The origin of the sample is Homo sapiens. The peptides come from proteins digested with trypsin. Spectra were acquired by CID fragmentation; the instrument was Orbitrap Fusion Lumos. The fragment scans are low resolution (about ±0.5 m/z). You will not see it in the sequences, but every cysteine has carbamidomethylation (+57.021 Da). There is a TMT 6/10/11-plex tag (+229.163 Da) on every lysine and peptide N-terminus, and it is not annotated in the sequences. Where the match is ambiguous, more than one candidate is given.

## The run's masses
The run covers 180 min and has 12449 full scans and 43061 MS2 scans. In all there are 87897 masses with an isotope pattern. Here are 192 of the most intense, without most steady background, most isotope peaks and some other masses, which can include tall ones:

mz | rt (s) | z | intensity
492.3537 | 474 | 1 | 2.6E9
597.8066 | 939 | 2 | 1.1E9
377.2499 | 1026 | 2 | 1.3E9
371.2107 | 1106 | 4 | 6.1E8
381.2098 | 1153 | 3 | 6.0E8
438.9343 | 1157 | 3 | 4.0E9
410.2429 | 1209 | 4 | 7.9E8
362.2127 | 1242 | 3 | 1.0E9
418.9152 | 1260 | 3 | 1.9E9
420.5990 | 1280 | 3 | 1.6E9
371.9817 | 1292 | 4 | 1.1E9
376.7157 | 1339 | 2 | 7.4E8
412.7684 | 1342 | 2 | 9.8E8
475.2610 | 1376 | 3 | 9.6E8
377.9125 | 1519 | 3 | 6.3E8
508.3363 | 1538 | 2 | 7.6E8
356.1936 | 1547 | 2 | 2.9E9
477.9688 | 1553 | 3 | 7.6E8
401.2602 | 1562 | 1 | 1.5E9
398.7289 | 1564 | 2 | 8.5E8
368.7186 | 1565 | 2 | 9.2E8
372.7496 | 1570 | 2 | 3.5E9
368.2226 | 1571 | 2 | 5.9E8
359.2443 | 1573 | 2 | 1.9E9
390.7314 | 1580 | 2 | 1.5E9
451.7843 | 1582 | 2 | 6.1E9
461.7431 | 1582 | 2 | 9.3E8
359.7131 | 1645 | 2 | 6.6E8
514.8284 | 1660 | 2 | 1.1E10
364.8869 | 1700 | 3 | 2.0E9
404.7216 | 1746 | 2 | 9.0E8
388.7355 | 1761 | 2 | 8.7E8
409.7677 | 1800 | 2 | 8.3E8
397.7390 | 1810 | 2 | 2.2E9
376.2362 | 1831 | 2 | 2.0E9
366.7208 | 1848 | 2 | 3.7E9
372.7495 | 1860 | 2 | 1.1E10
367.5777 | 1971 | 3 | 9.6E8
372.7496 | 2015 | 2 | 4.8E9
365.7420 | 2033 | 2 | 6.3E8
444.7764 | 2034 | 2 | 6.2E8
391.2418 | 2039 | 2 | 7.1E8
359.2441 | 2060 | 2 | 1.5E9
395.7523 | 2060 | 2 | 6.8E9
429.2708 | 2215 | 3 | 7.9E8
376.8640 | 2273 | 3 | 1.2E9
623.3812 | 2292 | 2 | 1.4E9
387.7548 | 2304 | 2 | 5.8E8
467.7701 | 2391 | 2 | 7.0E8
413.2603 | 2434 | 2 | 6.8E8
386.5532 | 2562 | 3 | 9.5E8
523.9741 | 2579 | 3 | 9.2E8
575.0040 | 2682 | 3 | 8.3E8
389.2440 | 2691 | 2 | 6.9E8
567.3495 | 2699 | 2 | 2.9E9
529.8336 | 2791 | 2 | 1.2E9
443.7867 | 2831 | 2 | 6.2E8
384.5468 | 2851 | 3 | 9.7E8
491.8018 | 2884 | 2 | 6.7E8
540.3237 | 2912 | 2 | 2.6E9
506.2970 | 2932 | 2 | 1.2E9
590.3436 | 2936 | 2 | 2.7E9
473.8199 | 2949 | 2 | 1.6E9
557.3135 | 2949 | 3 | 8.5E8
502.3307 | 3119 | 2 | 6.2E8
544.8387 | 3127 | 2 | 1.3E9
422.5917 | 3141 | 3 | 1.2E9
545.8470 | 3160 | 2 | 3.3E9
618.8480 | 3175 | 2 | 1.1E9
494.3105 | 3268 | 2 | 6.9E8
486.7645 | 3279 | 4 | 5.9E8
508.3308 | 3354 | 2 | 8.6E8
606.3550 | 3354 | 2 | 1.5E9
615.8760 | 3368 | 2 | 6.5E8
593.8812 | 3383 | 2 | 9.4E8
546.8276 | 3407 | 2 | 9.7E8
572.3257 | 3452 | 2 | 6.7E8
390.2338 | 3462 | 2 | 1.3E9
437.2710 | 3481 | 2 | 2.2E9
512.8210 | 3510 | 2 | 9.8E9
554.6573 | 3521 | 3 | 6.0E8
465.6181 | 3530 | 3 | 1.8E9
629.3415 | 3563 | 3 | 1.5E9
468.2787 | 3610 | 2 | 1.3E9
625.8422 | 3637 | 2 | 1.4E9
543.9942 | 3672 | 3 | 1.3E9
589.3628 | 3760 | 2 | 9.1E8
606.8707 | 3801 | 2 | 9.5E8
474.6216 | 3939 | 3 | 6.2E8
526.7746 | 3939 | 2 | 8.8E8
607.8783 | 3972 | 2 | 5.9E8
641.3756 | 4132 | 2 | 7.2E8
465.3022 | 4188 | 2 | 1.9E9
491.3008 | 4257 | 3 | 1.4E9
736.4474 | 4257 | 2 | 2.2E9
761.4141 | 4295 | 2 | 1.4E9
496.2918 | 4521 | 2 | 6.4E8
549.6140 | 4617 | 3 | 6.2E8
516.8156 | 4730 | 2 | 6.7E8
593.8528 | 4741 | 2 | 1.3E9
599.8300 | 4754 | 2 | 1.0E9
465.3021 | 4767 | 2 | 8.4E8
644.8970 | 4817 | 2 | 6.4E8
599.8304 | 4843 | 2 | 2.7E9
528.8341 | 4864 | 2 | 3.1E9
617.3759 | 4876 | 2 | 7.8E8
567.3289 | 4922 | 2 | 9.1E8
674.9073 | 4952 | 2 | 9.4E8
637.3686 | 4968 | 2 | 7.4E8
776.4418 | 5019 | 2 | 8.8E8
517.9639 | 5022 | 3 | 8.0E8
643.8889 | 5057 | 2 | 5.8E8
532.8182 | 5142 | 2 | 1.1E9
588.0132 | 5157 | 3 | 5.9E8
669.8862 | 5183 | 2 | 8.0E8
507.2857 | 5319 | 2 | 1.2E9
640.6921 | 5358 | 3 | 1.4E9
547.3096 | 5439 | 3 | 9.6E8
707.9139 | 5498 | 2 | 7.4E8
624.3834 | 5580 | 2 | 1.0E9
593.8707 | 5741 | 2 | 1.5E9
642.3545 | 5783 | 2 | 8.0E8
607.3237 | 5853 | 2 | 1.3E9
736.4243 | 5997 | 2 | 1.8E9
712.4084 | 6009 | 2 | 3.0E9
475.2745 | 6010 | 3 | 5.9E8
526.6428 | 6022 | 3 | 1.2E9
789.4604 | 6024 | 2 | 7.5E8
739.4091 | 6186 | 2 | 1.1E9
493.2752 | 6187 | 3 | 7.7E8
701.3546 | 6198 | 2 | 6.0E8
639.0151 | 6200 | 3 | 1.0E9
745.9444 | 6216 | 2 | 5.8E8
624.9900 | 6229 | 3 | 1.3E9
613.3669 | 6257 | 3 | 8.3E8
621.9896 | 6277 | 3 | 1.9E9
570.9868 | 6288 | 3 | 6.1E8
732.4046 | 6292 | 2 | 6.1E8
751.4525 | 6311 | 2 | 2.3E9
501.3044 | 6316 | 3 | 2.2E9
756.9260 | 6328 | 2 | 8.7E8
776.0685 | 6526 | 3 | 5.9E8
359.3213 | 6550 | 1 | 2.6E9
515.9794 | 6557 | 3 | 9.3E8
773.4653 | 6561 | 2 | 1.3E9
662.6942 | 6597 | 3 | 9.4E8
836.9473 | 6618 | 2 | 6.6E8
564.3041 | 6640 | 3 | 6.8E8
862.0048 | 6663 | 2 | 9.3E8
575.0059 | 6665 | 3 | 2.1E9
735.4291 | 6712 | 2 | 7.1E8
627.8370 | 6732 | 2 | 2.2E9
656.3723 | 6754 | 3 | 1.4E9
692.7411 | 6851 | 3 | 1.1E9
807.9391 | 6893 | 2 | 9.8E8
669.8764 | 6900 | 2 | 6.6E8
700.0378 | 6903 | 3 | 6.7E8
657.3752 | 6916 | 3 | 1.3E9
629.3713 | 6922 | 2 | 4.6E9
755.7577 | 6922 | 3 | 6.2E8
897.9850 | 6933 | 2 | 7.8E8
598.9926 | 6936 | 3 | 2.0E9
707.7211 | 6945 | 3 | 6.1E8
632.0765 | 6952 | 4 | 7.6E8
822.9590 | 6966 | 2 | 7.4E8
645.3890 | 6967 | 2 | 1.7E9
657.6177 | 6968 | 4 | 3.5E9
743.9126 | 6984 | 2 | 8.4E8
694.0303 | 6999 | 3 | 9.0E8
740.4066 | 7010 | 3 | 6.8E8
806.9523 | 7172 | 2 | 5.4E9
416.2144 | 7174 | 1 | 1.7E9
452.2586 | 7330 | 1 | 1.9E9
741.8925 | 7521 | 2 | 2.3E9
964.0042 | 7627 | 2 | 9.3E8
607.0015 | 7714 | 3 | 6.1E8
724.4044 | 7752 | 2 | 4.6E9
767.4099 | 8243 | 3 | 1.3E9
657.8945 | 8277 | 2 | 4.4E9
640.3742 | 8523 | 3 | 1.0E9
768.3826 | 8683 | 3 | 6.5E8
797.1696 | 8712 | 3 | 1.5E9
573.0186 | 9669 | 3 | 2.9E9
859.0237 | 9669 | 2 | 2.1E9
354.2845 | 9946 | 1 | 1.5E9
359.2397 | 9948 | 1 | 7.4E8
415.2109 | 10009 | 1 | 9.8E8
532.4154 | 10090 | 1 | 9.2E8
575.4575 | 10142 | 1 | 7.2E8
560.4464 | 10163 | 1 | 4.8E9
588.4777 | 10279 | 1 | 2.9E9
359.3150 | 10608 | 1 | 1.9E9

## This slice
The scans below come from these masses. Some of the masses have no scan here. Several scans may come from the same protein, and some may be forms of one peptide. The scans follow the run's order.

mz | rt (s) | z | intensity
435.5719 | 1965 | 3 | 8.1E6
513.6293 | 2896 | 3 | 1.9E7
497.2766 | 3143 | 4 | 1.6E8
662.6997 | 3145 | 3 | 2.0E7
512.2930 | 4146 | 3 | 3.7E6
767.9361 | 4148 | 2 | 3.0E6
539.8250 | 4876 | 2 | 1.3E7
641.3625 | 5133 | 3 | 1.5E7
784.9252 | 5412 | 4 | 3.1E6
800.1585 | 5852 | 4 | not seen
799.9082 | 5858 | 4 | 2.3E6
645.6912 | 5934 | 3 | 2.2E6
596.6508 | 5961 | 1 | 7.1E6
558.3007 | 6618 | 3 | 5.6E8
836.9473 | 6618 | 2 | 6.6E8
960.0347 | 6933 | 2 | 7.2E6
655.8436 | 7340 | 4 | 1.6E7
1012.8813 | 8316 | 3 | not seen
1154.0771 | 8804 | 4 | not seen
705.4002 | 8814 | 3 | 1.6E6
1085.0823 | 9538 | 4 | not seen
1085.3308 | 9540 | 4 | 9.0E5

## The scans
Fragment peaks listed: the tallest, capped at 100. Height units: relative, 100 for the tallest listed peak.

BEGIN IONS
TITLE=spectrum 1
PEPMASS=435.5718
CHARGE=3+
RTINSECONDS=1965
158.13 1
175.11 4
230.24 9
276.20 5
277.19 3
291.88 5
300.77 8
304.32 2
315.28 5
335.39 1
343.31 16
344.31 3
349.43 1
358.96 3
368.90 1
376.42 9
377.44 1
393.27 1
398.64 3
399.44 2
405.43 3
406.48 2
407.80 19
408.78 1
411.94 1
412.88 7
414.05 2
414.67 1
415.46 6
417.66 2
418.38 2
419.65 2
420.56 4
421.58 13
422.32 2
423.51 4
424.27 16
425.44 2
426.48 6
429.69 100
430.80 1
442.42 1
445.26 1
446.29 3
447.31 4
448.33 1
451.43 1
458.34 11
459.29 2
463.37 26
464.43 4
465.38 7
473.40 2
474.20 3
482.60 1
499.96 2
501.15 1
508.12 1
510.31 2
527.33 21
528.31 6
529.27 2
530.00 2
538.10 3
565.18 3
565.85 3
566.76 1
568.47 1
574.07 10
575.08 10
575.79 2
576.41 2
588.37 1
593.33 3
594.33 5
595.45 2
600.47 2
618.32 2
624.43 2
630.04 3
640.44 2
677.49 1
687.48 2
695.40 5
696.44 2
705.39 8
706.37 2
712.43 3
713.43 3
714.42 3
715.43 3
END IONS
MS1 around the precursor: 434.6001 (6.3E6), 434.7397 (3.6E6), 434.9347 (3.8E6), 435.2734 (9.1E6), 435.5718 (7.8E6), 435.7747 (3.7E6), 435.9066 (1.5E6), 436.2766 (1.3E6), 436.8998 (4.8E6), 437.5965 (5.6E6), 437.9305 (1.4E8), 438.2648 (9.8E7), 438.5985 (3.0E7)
Ranked matches:
* LDCSHSK [99%]
Source protein: Isoform 3 of Ligand-dependent corepressor (LCOR, Q96JN0-3)
Annotated peaks: precursor-18^3 429.69 | y2 463.37 | b1 343.31 | y5^2 424.27 | b5^2 421.58 | b2 458.34 | y1 376.42 | b4 705.39 | a1 315.28 | y2+i 464.43 | y2-17 446.29 | b3 618.32 | b4+i 706.37 | b2+i 459.29 | y1+i 377.44

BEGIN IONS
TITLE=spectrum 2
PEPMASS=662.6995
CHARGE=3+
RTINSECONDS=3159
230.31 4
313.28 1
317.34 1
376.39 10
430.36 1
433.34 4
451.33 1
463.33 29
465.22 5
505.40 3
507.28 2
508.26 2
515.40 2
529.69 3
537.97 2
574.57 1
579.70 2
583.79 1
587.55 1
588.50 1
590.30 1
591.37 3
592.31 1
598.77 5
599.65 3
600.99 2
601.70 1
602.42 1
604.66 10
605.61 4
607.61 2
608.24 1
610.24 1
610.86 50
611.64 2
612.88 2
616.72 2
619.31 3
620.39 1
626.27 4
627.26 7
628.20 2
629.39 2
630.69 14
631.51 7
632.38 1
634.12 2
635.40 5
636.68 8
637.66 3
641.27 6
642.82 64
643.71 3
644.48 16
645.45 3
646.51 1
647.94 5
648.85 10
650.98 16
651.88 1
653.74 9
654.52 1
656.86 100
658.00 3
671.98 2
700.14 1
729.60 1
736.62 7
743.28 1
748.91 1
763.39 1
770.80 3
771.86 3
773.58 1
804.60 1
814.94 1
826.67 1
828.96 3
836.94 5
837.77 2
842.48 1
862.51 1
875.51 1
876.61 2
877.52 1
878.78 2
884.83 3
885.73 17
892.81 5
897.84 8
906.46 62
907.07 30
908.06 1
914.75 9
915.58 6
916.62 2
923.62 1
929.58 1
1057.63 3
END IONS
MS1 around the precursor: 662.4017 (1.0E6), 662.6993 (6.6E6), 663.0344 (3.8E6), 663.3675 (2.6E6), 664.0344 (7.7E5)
Ranked matches:
* SIGTANRPMGAGEALRR [99%]
Source protein: Interleukin enhancer-binding factor 3 (ILF3, Q12906)
Annotated peaks: precursor-18^3 656.86 | b16^2 906.46 | y5 644.48 | b16^3 604.66 | b13^2 736.62 | y5+i 645.45 | y10 1057.63 | b14^2 771.86 | y4 515.40

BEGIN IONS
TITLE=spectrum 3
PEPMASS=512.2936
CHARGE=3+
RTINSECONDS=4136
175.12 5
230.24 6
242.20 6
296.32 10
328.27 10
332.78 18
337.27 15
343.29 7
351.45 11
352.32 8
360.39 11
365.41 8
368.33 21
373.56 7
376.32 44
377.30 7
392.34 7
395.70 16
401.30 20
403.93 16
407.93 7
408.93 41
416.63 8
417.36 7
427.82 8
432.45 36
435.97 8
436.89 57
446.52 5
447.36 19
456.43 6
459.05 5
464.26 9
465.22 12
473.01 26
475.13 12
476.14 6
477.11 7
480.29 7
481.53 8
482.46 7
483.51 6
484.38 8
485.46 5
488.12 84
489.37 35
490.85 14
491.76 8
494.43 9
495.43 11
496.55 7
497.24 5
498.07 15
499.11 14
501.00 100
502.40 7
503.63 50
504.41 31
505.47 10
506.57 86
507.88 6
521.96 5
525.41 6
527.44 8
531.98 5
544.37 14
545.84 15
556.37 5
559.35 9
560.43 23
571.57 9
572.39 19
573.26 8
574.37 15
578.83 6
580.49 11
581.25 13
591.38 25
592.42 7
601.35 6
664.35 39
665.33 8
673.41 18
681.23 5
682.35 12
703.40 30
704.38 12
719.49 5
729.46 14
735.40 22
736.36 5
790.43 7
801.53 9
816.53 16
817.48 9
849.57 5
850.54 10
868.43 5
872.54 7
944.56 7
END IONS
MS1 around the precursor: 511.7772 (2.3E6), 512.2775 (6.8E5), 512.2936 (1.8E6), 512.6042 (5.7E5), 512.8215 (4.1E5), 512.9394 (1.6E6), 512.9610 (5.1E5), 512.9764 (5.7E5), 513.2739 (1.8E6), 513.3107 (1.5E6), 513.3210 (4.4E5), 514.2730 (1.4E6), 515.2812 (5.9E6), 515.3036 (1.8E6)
Ranked matches:
* ENVMLQSQK [99%]
Source protein: ETS-related transcription factor Elf-1 (ELF1, P32519)
Annotated peaks: precursor-18^3 506.57 | y1 376.32 | b5^2 408.93 | y2 504.41 | b4 703.40 | b6^2 473.01 | y3 591.38 | b3 572.39 | b5 816.53 | y3-17 574.37 | a3 544.37 | b4+i 704.38 | y4^2 360.39 | y3^2 296.32 | y2+i 505.47 | b5+i 817.48 | b3+i 573.26 | b6 944.56 | y3+i 592.42 | y1+i 377.30 | y4 719.49 | y7^2 531.98

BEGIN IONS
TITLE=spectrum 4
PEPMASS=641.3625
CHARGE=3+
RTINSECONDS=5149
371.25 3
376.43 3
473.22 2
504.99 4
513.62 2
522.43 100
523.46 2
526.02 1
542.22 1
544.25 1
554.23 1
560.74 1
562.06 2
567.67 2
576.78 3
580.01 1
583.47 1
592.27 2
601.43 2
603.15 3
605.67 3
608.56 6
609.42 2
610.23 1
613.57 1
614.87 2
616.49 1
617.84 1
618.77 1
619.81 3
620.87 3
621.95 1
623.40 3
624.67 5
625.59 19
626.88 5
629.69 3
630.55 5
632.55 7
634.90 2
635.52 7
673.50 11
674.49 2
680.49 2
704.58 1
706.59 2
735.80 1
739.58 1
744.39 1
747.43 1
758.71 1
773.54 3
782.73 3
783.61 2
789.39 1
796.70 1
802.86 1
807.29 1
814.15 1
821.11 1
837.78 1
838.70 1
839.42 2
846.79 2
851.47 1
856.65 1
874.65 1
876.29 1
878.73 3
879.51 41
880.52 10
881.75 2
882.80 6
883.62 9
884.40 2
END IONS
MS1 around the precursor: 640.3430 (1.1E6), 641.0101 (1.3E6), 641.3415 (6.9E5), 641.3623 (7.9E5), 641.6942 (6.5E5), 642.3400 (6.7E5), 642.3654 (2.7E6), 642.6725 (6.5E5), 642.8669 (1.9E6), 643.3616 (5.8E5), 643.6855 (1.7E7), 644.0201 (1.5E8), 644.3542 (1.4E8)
Ranked matches:
* QASFTDVRDPSLK [99%]
Source protein: Intermembrane lipid transfer protein VPS13A (VPS13A, Q96RL7)
Annotated peaks: y7^2 522.43 | b6 879.51 | b9^2 625.59 | y4 673.50 | b6+i 880.52 | y9^2 630.55 | y1 376.43 | y4+i 674.49

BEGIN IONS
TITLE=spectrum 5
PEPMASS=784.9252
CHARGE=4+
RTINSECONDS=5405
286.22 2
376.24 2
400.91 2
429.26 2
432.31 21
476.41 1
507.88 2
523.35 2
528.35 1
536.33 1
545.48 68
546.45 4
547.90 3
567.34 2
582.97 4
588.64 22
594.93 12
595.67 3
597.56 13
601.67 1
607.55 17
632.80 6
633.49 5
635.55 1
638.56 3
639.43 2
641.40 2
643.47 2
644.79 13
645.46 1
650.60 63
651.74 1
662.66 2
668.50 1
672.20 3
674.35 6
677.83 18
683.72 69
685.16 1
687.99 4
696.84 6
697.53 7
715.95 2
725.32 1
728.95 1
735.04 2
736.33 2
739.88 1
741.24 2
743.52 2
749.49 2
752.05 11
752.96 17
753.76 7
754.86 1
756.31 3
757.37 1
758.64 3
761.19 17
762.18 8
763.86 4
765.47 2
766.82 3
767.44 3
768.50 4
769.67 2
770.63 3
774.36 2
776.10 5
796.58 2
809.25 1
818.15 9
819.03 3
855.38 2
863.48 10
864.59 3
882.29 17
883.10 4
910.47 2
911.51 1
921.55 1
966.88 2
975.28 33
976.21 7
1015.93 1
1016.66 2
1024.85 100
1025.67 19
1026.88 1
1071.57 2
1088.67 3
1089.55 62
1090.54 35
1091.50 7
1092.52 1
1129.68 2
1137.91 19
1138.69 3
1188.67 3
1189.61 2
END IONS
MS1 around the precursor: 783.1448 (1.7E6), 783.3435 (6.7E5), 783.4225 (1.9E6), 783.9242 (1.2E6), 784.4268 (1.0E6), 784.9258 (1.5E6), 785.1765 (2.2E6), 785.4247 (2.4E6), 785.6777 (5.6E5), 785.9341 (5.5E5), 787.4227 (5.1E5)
Ranked matches:
* VLRPQVTAVAQQNQGEVPEPQDM[Oxidation]K [99%]
Source protein: Cytoplasmic dynein 1 heavy chain 1 (DYNC1H1, Q14204)
Annotated peaks: b17^2 1024.85 | y7^2 545.48 | y7 1089.55 | y7+i 1090.54 | b16^2 975.28 | y5^2 432.31 | b19^2 1137.91 | b12^2 761.19 | b14^2 882.29 | b9^2 597.56 | y8^2 594.93 | y11^2 or b12-18^2 752.05 | y5 863.48 | b13^2 818.15 | y8 1188.67 | b8^2 547.90 | y5+i 864.59 | b15^2 910.47 | y2 523.35 | y8+i 1189.61

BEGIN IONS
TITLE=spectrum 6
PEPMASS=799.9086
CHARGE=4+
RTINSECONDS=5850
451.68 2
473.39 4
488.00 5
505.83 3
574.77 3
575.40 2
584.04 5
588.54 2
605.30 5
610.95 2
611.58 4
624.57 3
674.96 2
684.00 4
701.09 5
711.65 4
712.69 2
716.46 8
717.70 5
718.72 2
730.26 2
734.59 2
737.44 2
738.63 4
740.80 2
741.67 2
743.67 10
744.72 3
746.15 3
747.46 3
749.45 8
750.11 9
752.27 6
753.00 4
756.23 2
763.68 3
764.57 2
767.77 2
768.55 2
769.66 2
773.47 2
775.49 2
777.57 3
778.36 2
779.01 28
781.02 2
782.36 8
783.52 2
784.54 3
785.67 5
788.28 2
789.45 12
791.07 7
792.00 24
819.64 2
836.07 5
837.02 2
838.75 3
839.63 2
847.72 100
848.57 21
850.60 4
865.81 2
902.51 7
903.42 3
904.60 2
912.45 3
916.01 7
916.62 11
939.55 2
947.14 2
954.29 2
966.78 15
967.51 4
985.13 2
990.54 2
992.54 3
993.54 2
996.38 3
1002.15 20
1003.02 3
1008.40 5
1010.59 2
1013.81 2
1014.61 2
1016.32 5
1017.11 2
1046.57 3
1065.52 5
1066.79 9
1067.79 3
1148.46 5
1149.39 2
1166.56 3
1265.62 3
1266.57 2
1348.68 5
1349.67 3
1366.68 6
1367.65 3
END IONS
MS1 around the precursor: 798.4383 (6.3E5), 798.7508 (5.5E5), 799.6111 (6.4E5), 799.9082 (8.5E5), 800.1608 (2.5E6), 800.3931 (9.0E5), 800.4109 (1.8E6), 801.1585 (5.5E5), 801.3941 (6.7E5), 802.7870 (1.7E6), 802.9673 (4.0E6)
Ranked matches:
* ETQQWYTVTHPVPTPRPGACITNSAR [99%]
Source protein: Semaphorin-4B (SEMA4B, Q9NPR2)
Annotated peaks: y16^2 847.72 | b11-18^2 792.00 | y18^2 966.78 | y20^2 1066.79 | b4 716.46 | y14^2 749.45 | y17^2 916.01 | b5 902.51 | b9 1366.68 | b6 1065.52 | b9+i 1367.65 | y10 1046.57 | b5+i 903.42 | b8 1265.62 | b7 1166.56 | b8+i 1266.57

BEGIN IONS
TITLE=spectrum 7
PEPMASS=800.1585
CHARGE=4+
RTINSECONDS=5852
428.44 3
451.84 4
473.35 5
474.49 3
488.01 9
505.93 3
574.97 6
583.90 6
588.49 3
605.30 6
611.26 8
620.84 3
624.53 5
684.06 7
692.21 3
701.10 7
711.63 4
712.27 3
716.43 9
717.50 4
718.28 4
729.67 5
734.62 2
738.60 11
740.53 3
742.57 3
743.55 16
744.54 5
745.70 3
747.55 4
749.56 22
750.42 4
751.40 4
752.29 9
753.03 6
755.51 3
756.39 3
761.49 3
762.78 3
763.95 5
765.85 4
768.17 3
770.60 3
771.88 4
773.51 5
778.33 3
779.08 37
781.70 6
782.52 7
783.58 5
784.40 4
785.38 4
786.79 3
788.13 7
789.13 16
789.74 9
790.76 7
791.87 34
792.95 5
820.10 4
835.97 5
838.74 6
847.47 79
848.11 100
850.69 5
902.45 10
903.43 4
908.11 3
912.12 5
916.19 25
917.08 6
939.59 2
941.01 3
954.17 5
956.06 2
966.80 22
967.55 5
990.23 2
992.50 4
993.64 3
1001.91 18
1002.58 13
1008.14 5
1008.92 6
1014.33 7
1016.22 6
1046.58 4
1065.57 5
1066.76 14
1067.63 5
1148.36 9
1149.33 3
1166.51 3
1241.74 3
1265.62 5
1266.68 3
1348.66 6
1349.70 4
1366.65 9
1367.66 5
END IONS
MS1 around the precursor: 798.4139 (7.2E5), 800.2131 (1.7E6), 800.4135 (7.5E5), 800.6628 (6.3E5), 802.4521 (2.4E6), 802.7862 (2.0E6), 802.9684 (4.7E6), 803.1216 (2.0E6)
Ranked matches:
* ETQQWYTVTHPVPTPRPGACITNSAR at M+1 [99%]
Source protein: Semaphorin-4B (SEMA4B, Q9NPR2)
Annotated peaks: y16^2 847.47 | b11-18^2 791.87 | y17^2 916.19 | y14^2 749.56 | y18^2 966.80 | b10-18^2 743.55 | y20^2 1066.76 | b5 902.45 | b4 716.43 | b9 1366.65 | y21^2 1148.36 | b10^2 752.29 | y17^3 611.26 | b9+i 1367.66 | b6 1065.57 | b8 1265.62 | y10 1046.58 | b4+i 717.50 | b5+i 903.43 | b7 1166.51 | b8+i 1266.68

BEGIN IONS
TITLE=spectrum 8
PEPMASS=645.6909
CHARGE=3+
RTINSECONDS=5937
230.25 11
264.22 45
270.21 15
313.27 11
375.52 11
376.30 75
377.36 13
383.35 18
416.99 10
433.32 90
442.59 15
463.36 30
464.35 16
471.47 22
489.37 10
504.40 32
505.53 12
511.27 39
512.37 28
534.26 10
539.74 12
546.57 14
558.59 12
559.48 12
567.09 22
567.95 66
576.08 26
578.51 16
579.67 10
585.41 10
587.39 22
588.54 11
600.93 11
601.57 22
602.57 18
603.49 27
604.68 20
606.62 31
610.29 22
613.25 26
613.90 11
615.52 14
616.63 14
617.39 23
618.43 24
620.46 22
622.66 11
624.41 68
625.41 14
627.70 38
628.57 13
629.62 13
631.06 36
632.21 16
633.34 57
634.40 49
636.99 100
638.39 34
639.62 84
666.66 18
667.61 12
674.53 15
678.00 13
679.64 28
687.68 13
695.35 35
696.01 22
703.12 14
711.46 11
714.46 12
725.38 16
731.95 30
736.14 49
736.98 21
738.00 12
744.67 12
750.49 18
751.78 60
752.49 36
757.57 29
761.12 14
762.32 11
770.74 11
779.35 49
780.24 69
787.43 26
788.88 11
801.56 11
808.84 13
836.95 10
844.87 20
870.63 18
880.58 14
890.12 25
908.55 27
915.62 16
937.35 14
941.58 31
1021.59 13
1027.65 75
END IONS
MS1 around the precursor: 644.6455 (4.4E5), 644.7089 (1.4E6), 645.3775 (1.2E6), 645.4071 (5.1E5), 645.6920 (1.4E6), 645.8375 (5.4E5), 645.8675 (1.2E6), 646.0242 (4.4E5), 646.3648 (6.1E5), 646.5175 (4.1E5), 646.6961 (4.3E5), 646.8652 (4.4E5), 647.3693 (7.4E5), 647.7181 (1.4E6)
Ranked matches:
* NNSVILADEM[Oxidation]GLGK [99%]
Source protein: Chromodomain-helicase-DNA-binding protein 2 (CHD2, O14647)
Annotated peaks: y2 433.32 | y1 376.30 | b13^2 780.24 | b12^2 751.78 | b11^2 695.35 | b7 941.58 | b5 757.57 | y4 603.49 | b7^2 471.47 | b6 870.63 | y5 750.49 | y3 546.57 | y1+i 377.36

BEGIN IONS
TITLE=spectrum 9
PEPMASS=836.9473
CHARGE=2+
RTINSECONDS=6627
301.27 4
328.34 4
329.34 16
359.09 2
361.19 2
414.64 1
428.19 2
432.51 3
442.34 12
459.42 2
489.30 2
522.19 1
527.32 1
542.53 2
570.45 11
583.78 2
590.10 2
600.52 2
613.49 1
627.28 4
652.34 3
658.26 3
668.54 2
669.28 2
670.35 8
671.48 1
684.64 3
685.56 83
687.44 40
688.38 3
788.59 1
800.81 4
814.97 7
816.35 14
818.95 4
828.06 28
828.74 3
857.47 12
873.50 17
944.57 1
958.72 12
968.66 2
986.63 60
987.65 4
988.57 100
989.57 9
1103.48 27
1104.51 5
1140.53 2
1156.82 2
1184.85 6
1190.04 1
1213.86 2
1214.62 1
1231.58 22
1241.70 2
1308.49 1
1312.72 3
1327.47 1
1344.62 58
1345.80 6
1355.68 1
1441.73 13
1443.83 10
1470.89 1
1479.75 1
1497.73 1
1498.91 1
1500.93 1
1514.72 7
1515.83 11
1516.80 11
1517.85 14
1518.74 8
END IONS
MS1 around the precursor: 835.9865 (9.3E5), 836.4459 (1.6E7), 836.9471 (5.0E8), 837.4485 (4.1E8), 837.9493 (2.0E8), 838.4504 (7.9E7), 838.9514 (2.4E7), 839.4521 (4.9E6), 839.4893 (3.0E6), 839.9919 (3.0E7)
Ranked matches:
* VLQDMGLPTGAEGR [99%]
Source protein: Interleukin enhancer-binding factor 3 (ILF3, Q12906)
Annotated peaks: y10 988.57 | b4 685.56 | b7 986.63 | y13 1344.62 | y7 687.44 | precursor-18^2 828.06 | y11 1103.48 | y12 1231.58 | b6 873.50 | b1 329.34 | b5 816.35 | b12 1441.73 | y9 857.47 | b2 442.34 | b3 570.45 | y10+i 989.57 | y7-17 670.35 | b9 1184.85 | y13+i 1345.80 | y11+i 1104.51 | b7+i 987.65 | a1 301.27 | y7+i 688.38 | b11 1312.72 | y5 489.30 | b4-17 668.54 | b7-18 968.66 | y7-17+i 671.48

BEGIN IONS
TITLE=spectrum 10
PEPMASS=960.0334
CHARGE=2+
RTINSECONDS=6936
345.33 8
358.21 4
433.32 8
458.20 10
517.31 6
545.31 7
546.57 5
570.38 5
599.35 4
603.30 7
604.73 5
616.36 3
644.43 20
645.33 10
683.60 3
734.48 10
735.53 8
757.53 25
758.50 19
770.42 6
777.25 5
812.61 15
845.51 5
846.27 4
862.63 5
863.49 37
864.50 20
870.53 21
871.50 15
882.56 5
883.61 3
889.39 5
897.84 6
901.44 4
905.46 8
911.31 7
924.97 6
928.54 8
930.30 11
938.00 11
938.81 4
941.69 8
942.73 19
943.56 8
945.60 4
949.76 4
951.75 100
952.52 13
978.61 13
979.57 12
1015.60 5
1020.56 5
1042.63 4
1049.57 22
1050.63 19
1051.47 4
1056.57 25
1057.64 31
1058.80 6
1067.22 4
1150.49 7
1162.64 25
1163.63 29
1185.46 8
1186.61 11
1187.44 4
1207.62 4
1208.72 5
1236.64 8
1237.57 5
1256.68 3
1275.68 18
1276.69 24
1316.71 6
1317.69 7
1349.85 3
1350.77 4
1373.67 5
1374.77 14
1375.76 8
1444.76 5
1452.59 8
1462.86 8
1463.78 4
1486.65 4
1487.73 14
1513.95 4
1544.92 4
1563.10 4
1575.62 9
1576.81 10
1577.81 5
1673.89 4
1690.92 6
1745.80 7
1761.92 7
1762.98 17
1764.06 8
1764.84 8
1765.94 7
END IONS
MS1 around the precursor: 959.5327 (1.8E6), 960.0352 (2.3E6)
Compared with scan 8, the neutral mass is about 16.00 Da lighter. Shared peaks include that scan's b5, b6, b7, y2 and y4. Shifted by that mass: scan 8's y5 to 734.48.
Ranked matches:
* NNSVILADEMGLGK [99%]
Source protein: Chromodomain-helicase-DNA-binding protein 2 (CHD2, O14647)
Annotated peaks: y6 863.49 | b5 757.53 | y9 1162.64 | b8 1056.57 | y8 1049.57 | b6 870.53 | y6+i 864.50 | b4 644.43 | y10 1275.68 | y11 1374.77 | y7 978.61 | y5 734.48 | b4+i 645.33 | b2 458.20 | y2 433.32 | y11+i 1375.76 | b7 941.69 | b3 545.31 | y4 603.30 | a3 517.31 | b10 1316.71 | b11 1373.67 | y12-17 1444.76 | y6-18 845.51 | y1-18 358.21 | b12 1486.65 | a4 616.36

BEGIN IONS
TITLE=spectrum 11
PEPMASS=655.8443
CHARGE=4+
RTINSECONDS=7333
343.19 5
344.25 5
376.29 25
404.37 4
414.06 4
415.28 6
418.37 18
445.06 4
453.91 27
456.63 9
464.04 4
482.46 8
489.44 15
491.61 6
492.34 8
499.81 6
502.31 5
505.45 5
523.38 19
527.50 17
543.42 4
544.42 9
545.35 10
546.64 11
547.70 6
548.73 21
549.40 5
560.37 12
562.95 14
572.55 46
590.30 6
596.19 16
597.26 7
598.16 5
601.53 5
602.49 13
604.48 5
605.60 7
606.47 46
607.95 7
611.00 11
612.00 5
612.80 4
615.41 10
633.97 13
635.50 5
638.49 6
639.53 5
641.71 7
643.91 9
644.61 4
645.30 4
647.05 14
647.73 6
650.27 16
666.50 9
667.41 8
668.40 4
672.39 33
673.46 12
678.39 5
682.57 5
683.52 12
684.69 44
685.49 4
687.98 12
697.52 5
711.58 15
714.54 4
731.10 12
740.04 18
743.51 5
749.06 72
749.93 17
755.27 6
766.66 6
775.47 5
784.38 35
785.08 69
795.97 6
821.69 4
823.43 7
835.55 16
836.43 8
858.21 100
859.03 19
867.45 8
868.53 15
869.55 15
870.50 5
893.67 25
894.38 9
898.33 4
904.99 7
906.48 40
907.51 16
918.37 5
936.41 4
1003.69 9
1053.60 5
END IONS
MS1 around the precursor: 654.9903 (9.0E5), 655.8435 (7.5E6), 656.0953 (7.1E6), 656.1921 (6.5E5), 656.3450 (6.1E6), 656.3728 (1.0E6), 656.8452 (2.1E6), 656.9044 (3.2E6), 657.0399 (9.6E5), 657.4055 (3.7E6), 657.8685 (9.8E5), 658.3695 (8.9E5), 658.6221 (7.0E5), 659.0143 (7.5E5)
Ranked matches:
* GQSLGYAFAEFQEHEHALK [99%]
Source protein: RNA-binding protein 28 (RBM28, Q9NW13)
Annotated peaks: y12^2 858.21 | y10^2 749.06 | y12^3 572.55 | y9^2 684.69 | b7 906.48 | y11^2 784.38 | b5 672.39 | y1 376.29 | y13^2 893.67 | b7+i 907.51 | b6 835.55 | y2 489.44 | b9^2 562.95 | y3 560.37 | b5+i 673.46 | y8^2 611.00 | b4 615.41 | y15^2 1003.69 | b6+i 836.43 | b2 415.28 | y4 697.52 | b8 1053.60 | b3 502.31 | y3-17 543.42

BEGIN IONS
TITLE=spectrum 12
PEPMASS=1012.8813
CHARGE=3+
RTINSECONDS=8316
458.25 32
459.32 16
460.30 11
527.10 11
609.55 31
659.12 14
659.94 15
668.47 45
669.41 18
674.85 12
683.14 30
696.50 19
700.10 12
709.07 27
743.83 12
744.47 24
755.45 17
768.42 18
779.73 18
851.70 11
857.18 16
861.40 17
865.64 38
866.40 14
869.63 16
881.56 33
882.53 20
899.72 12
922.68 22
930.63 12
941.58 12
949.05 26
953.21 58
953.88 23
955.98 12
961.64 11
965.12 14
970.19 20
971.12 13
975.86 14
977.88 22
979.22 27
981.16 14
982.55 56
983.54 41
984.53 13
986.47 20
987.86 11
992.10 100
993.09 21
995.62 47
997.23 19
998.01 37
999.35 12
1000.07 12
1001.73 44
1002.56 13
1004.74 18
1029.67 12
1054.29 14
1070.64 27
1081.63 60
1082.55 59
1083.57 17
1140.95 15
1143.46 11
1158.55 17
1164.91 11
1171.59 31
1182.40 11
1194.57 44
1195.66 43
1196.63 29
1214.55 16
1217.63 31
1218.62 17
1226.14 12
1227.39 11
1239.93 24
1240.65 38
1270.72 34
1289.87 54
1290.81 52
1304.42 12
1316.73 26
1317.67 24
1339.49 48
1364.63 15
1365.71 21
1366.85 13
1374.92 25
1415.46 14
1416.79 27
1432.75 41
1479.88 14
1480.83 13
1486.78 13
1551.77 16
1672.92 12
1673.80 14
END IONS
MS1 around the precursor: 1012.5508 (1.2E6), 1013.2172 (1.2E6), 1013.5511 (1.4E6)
Ranked matches:
* EVPISNGSGFVVAADGLIVTNAHVVADR [99%]
Source protein: Serine protease HTRA2, mitochondrial (HTRA2, O43464)
Annotated peaks: y10 1081.63 | y9 982.55 | b4 668.47 | y11 1194.57 | y9+i 983.54 | b16^2 865.64 | y8 881.56 | b2 458.25 | b22^2 1171.59 | b10 1217.63 | y13^2 683.14 | b9 1070.64 | b11 1316.73 | b23^2 1239.93 | b11+i 1317.67 | y8+i 882.53 | y6 696.50 | b14^2 779.73 | b4+i 669.41 | b5 755.45 | b10+i 1218.62 | b6 869.63 | b15+i 1673.80 | y14 1479.88 | y14+i 1480.83 | b13 1486.78 | b15 1672.92 | y4 460.30

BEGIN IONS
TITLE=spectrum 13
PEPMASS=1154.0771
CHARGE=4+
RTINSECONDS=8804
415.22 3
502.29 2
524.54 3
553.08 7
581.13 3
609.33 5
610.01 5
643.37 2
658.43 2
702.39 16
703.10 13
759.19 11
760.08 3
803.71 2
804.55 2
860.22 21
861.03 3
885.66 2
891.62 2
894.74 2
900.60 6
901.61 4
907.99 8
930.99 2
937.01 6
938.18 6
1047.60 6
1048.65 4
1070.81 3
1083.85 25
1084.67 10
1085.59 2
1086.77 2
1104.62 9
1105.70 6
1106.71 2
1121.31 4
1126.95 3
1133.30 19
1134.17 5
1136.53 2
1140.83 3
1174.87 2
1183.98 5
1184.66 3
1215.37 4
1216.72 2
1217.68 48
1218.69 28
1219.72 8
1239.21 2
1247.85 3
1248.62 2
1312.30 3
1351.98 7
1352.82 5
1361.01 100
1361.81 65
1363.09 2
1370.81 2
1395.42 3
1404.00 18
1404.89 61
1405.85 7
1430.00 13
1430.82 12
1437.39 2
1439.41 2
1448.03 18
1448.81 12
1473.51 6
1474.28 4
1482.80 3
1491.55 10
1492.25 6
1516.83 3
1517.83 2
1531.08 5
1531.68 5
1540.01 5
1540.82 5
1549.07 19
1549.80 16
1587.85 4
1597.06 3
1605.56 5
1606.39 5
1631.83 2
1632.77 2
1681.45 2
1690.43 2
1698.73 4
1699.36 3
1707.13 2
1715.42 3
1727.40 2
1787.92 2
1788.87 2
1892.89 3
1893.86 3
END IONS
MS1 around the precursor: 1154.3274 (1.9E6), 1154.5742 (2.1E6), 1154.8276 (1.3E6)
Ranked matches:
* VQADEQFGIWLDSSSPEQTVPYLWSEETPATPIGQAIHR at M+1 [95%]
Source protein: Cytoplasmic dynein 1 heavy chain 1 (DYNC1H1, Q14204)
Annotated peaks: y24^2 1361.01 | b9 1217.68 | b9+i 1218.69 | y19^2 1083.85 | b13^2 860.22 | y20^2 1133.30 | y28^2 1549.07 | b10 or y25^2 1404.00 | y26^2 1448.03 | b10^2 702.39 | b11^2 759.19 | y27^2 1491.55 | b8 1104.62 | b6 900.60 | b7 1047.60 | b8+i 1105.70 | y29^2 1605.56 | b7+i 1048.65 | b6+i 901.61 | y22^2 1247.85 | b11 1516.83 | b15 1892.89 | b15+i 1893.86 | y23^2 1312.30 | b11+i 1517.83 | b4 643.37 | b14-18 1787.92 | y8 891.62 | b12+i 1632.77 | b14-18+i 1788.87 | b12 1631.83

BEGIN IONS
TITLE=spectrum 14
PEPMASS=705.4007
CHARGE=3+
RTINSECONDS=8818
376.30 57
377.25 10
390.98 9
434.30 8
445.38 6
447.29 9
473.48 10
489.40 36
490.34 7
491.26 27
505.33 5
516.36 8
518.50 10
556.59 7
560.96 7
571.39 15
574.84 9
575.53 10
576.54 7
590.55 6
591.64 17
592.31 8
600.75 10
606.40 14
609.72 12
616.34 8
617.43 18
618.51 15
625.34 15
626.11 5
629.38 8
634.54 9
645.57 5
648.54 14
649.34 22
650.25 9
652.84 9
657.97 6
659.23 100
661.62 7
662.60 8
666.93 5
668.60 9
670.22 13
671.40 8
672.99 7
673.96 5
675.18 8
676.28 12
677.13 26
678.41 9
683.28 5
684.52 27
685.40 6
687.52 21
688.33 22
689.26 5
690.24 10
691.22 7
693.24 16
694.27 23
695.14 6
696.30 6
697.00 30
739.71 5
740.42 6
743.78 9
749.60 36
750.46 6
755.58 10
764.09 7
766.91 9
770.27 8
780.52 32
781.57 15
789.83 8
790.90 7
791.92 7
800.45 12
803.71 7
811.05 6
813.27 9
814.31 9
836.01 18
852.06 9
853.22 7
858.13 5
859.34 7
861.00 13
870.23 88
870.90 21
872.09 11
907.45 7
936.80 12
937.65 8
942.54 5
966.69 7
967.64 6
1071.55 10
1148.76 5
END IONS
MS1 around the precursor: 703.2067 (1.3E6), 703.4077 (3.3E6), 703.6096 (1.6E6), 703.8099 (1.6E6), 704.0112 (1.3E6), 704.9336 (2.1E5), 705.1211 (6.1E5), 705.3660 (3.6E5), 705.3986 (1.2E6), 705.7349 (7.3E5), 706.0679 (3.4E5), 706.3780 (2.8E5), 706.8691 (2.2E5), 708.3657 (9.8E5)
Ranked matches:
* FVAWMNGLSVYQIK [90%]
Source protein: Cytoplasmic dynein 1 heavy chain 1 (DYNC1H1, Q14204)
Annotated peaks: b10-18^2 659.23 | b13^2 870.23 | y1 376.30 | y2 489.40 | b11^2 749.60 | y4 780.52 | y3 617.43 | y4+i 781.57 | b7^2 518.50 | b8^2 574.84 | y4^2 390.98 | y2+i 490.34 | y6 966.69 | b8 1148.76

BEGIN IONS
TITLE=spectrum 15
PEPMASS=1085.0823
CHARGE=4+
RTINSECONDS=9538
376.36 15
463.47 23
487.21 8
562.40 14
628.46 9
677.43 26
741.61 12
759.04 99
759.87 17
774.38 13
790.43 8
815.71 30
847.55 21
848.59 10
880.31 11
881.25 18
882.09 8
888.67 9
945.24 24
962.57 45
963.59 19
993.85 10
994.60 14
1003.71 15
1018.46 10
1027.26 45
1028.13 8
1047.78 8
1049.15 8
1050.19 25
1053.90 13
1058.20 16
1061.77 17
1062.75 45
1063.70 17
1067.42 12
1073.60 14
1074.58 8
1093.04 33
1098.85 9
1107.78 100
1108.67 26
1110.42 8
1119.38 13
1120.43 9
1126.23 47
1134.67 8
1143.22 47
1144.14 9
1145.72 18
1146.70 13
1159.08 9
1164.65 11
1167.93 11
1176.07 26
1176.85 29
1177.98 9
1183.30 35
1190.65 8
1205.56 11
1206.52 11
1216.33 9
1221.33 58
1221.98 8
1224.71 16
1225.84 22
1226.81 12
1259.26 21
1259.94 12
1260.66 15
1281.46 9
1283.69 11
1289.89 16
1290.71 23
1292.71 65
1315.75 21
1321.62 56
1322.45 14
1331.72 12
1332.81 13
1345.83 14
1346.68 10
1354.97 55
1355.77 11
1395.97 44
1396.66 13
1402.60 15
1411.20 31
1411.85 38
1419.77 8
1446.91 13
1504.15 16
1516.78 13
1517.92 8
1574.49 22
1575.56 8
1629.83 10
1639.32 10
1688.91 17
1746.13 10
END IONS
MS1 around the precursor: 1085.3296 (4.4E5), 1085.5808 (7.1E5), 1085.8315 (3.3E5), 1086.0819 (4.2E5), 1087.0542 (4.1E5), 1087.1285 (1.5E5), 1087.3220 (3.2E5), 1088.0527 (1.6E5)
Ranked matches:
* VAEVLFDAADANAIEEVNLAYENVKEVDGLDVSK [99%]
Source protein: Cytoplasmic dynein 1 heavy chain 1 (DYNC1H1, Q14204)
Annotated peaks: b19^2 1107.78 | b13^2 759.04 | y20^2 1354.97 | b20^2 1143.22 | y7 962.57 | y15^2 1062.75 | b24^2 1395.97 | y21^2 1411.20 | y17^2 1176.07 | y4 677.43 | y2 463.47 | y18^2 1225.84 | b25^2 1574.49 | y6 847.55 | y7+i 963.59 | y12^2 881.25 | b9 1145.72 | y8 1061.77 | y23^2 1504.15 | b21^2 1224.71 | y1 376.36 | b7 1003.71 | b10 1260.66 | y3 562.40 | y22^2 1446.91 | b13 1516.78 | y16^2 1119.38 | b9+i 1146.70 | b11 1331.72 | b5 741.61 | b28^2 1746.13 | y6+i 848.59 | b6 888.67 | b19-18^2 1098.85 | b4 628.46 | b13+i 1517.92 | y9 1190.65 | y5 790.43

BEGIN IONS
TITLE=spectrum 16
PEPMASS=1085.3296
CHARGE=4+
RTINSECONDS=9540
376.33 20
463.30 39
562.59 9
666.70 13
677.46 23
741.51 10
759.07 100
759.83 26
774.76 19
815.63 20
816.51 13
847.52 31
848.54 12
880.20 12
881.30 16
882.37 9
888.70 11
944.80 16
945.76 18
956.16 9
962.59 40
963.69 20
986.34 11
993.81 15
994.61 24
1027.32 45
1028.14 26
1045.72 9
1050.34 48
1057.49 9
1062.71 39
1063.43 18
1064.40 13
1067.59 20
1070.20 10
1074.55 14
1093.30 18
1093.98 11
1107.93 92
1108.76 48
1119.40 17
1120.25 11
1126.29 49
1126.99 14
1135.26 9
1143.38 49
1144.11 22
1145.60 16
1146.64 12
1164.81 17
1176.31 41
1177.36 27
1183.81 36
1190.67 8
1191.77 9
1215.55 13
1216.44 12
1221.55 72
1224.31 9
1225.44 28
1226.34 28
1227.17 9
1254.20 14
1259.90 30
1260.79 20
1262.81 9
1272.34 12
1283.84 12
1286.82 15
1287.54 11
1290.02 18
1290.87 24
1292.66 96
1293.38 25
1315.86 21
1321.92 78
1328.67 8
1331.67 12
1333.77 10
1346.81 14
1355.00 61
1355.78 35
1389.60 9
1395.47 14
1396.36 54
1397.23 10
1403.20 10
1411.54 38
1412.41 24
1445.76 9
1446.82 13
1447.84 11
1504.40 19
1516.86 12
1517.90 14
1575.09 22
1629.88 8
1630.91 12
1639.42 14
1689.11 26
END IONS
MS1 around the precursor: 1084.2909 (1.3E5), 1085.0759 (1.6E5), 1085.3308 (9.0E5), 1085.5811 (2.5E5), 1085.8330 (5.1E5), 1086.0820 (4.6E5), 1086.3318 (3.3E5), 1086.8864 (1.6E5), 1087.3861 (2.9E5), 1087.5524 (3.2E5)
Ranked matches:
* VAEVLFDAADANAIEEVNLAYENVKEVDGLDVSK at M+1 [40%]
* VAEVLFDAADANAIEEVN[Deamidated]LAYENVKEVDGLDVSK [25%]
* VAEVLFDAADAN[Deamidated]AIEEVNLAYENVKEVDGLDVSK [10%]
Source protein: Cytoplasmic dynein 1 heavy chain 1 (DYNC1H1, Q14204), if the peptide is right
Annotated peaks for the first candidate: b13^2 759.07 | b19^2 1107.93 | y20^2 1355.00 | b20^2 1143.38 | y14^2 1027.32 | y17^2 1176.31 | y7 962.59 | y2 463.30 | y15^2 1062.71 | y21^2 1411.54 | y6 847.52 | y4 677.46 | y1 376.33 | y7+i 963.69 | b9 1145.60 | b8 1074.55 | b13+i 1517.90 | y22^2 1446.82 | b13 1516.86 | b11 1331.67 | y6+i 848.54 | b9+i 1146.64 | b6 888.70 | b5 741.51 | b12 1445.76 | y9 1190.67

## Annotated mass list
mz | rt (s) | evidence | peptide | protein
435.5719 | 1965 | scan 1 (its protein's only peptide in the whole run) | LDCSHSK | LCOR (rests on one peptide)
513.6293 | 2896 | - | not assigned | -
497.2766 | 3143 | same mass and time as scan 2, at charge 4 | SIGTANRPMGAGEALRR | ILF3
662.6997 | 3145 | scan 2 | SIGTANRPMGAGEALRR | ILF3
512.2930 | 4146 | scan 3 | ENVMLQSQK | ELF1
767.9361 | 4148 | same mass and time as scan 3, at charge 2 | ENVMLQSQK | ELF1
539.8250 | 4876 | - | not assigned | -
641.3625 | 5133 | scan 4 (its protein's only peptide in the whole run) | QASFTDVRDPSLK | VPS13A (rests on one peptide)
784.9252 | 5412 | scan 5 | VLRPQVTAVAQQNQGEVPEPQDM[Oxidation]K | DYNC1H1
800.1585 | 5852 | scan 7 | ETQQWYTVTHPVPTPRPGACITNSAR at M+1 | SEMA4B
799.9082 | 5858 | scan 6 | ETQQWYTVTHPVPTPRPGACITNSAR | SEMA4B
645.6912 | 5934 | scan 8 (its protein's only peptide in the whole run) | NNSVILADEM[Oxidation]GLGK | CHD2 (rests on one peptide)
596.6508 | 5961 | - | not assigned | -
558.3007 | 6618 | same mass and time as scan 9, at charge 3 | VLQDMGLPTGAEGR | ILF3
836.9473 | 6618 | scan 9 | VLQDMGLPTGAEGR | ILF3
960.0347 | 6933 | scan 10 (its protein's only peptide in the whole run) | NNSVILADEMGLGK | CHD2 (rests on one peptide)
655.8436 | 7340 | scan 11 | GQSLGYAFAEFQEHEHALK | RBM28
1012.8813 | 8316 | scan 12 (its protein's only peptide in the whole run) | EVPISNGSGFVVAADGLIVTNAHVVADR | HTRA2 (rests on one peptide)
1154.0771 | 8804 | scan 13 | VQADEQFGIWLDSSSPEQTVPYLWSEETPATPIGQAIHR at M+1 | DYNC1H1
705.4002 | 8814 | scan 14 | FVAWMNGLSVYQIK | DYNC1H1
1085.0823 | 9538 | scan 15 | VAEVLFDAADANAIEEVNLAYENVKEVDGLDVSK | DYNC1H1
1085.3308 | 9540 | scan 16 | VAEVLFDAADANAIEEVNLAYENVKEVDGLDVSK at M+1 (only a guess) | DYNC1H1, if the peptide is right

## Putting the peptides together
- Scans 2 and 9: 2 peptides of Interleukin enhancer-binding factor 3 (ILF3, Q12906). These scans cover residues 258-274 and 461-474 of its 894 residues.
- Scans 5, 13, 14 and 15: 4 peptides of Cytoplasmic dynein 1 heavy chain 1 (DYNC1H1, Q14204). These scans cover residues 483-540, 2949-2962 and 3951-3989 of its 4646 residues. Scan 16 may belong here too.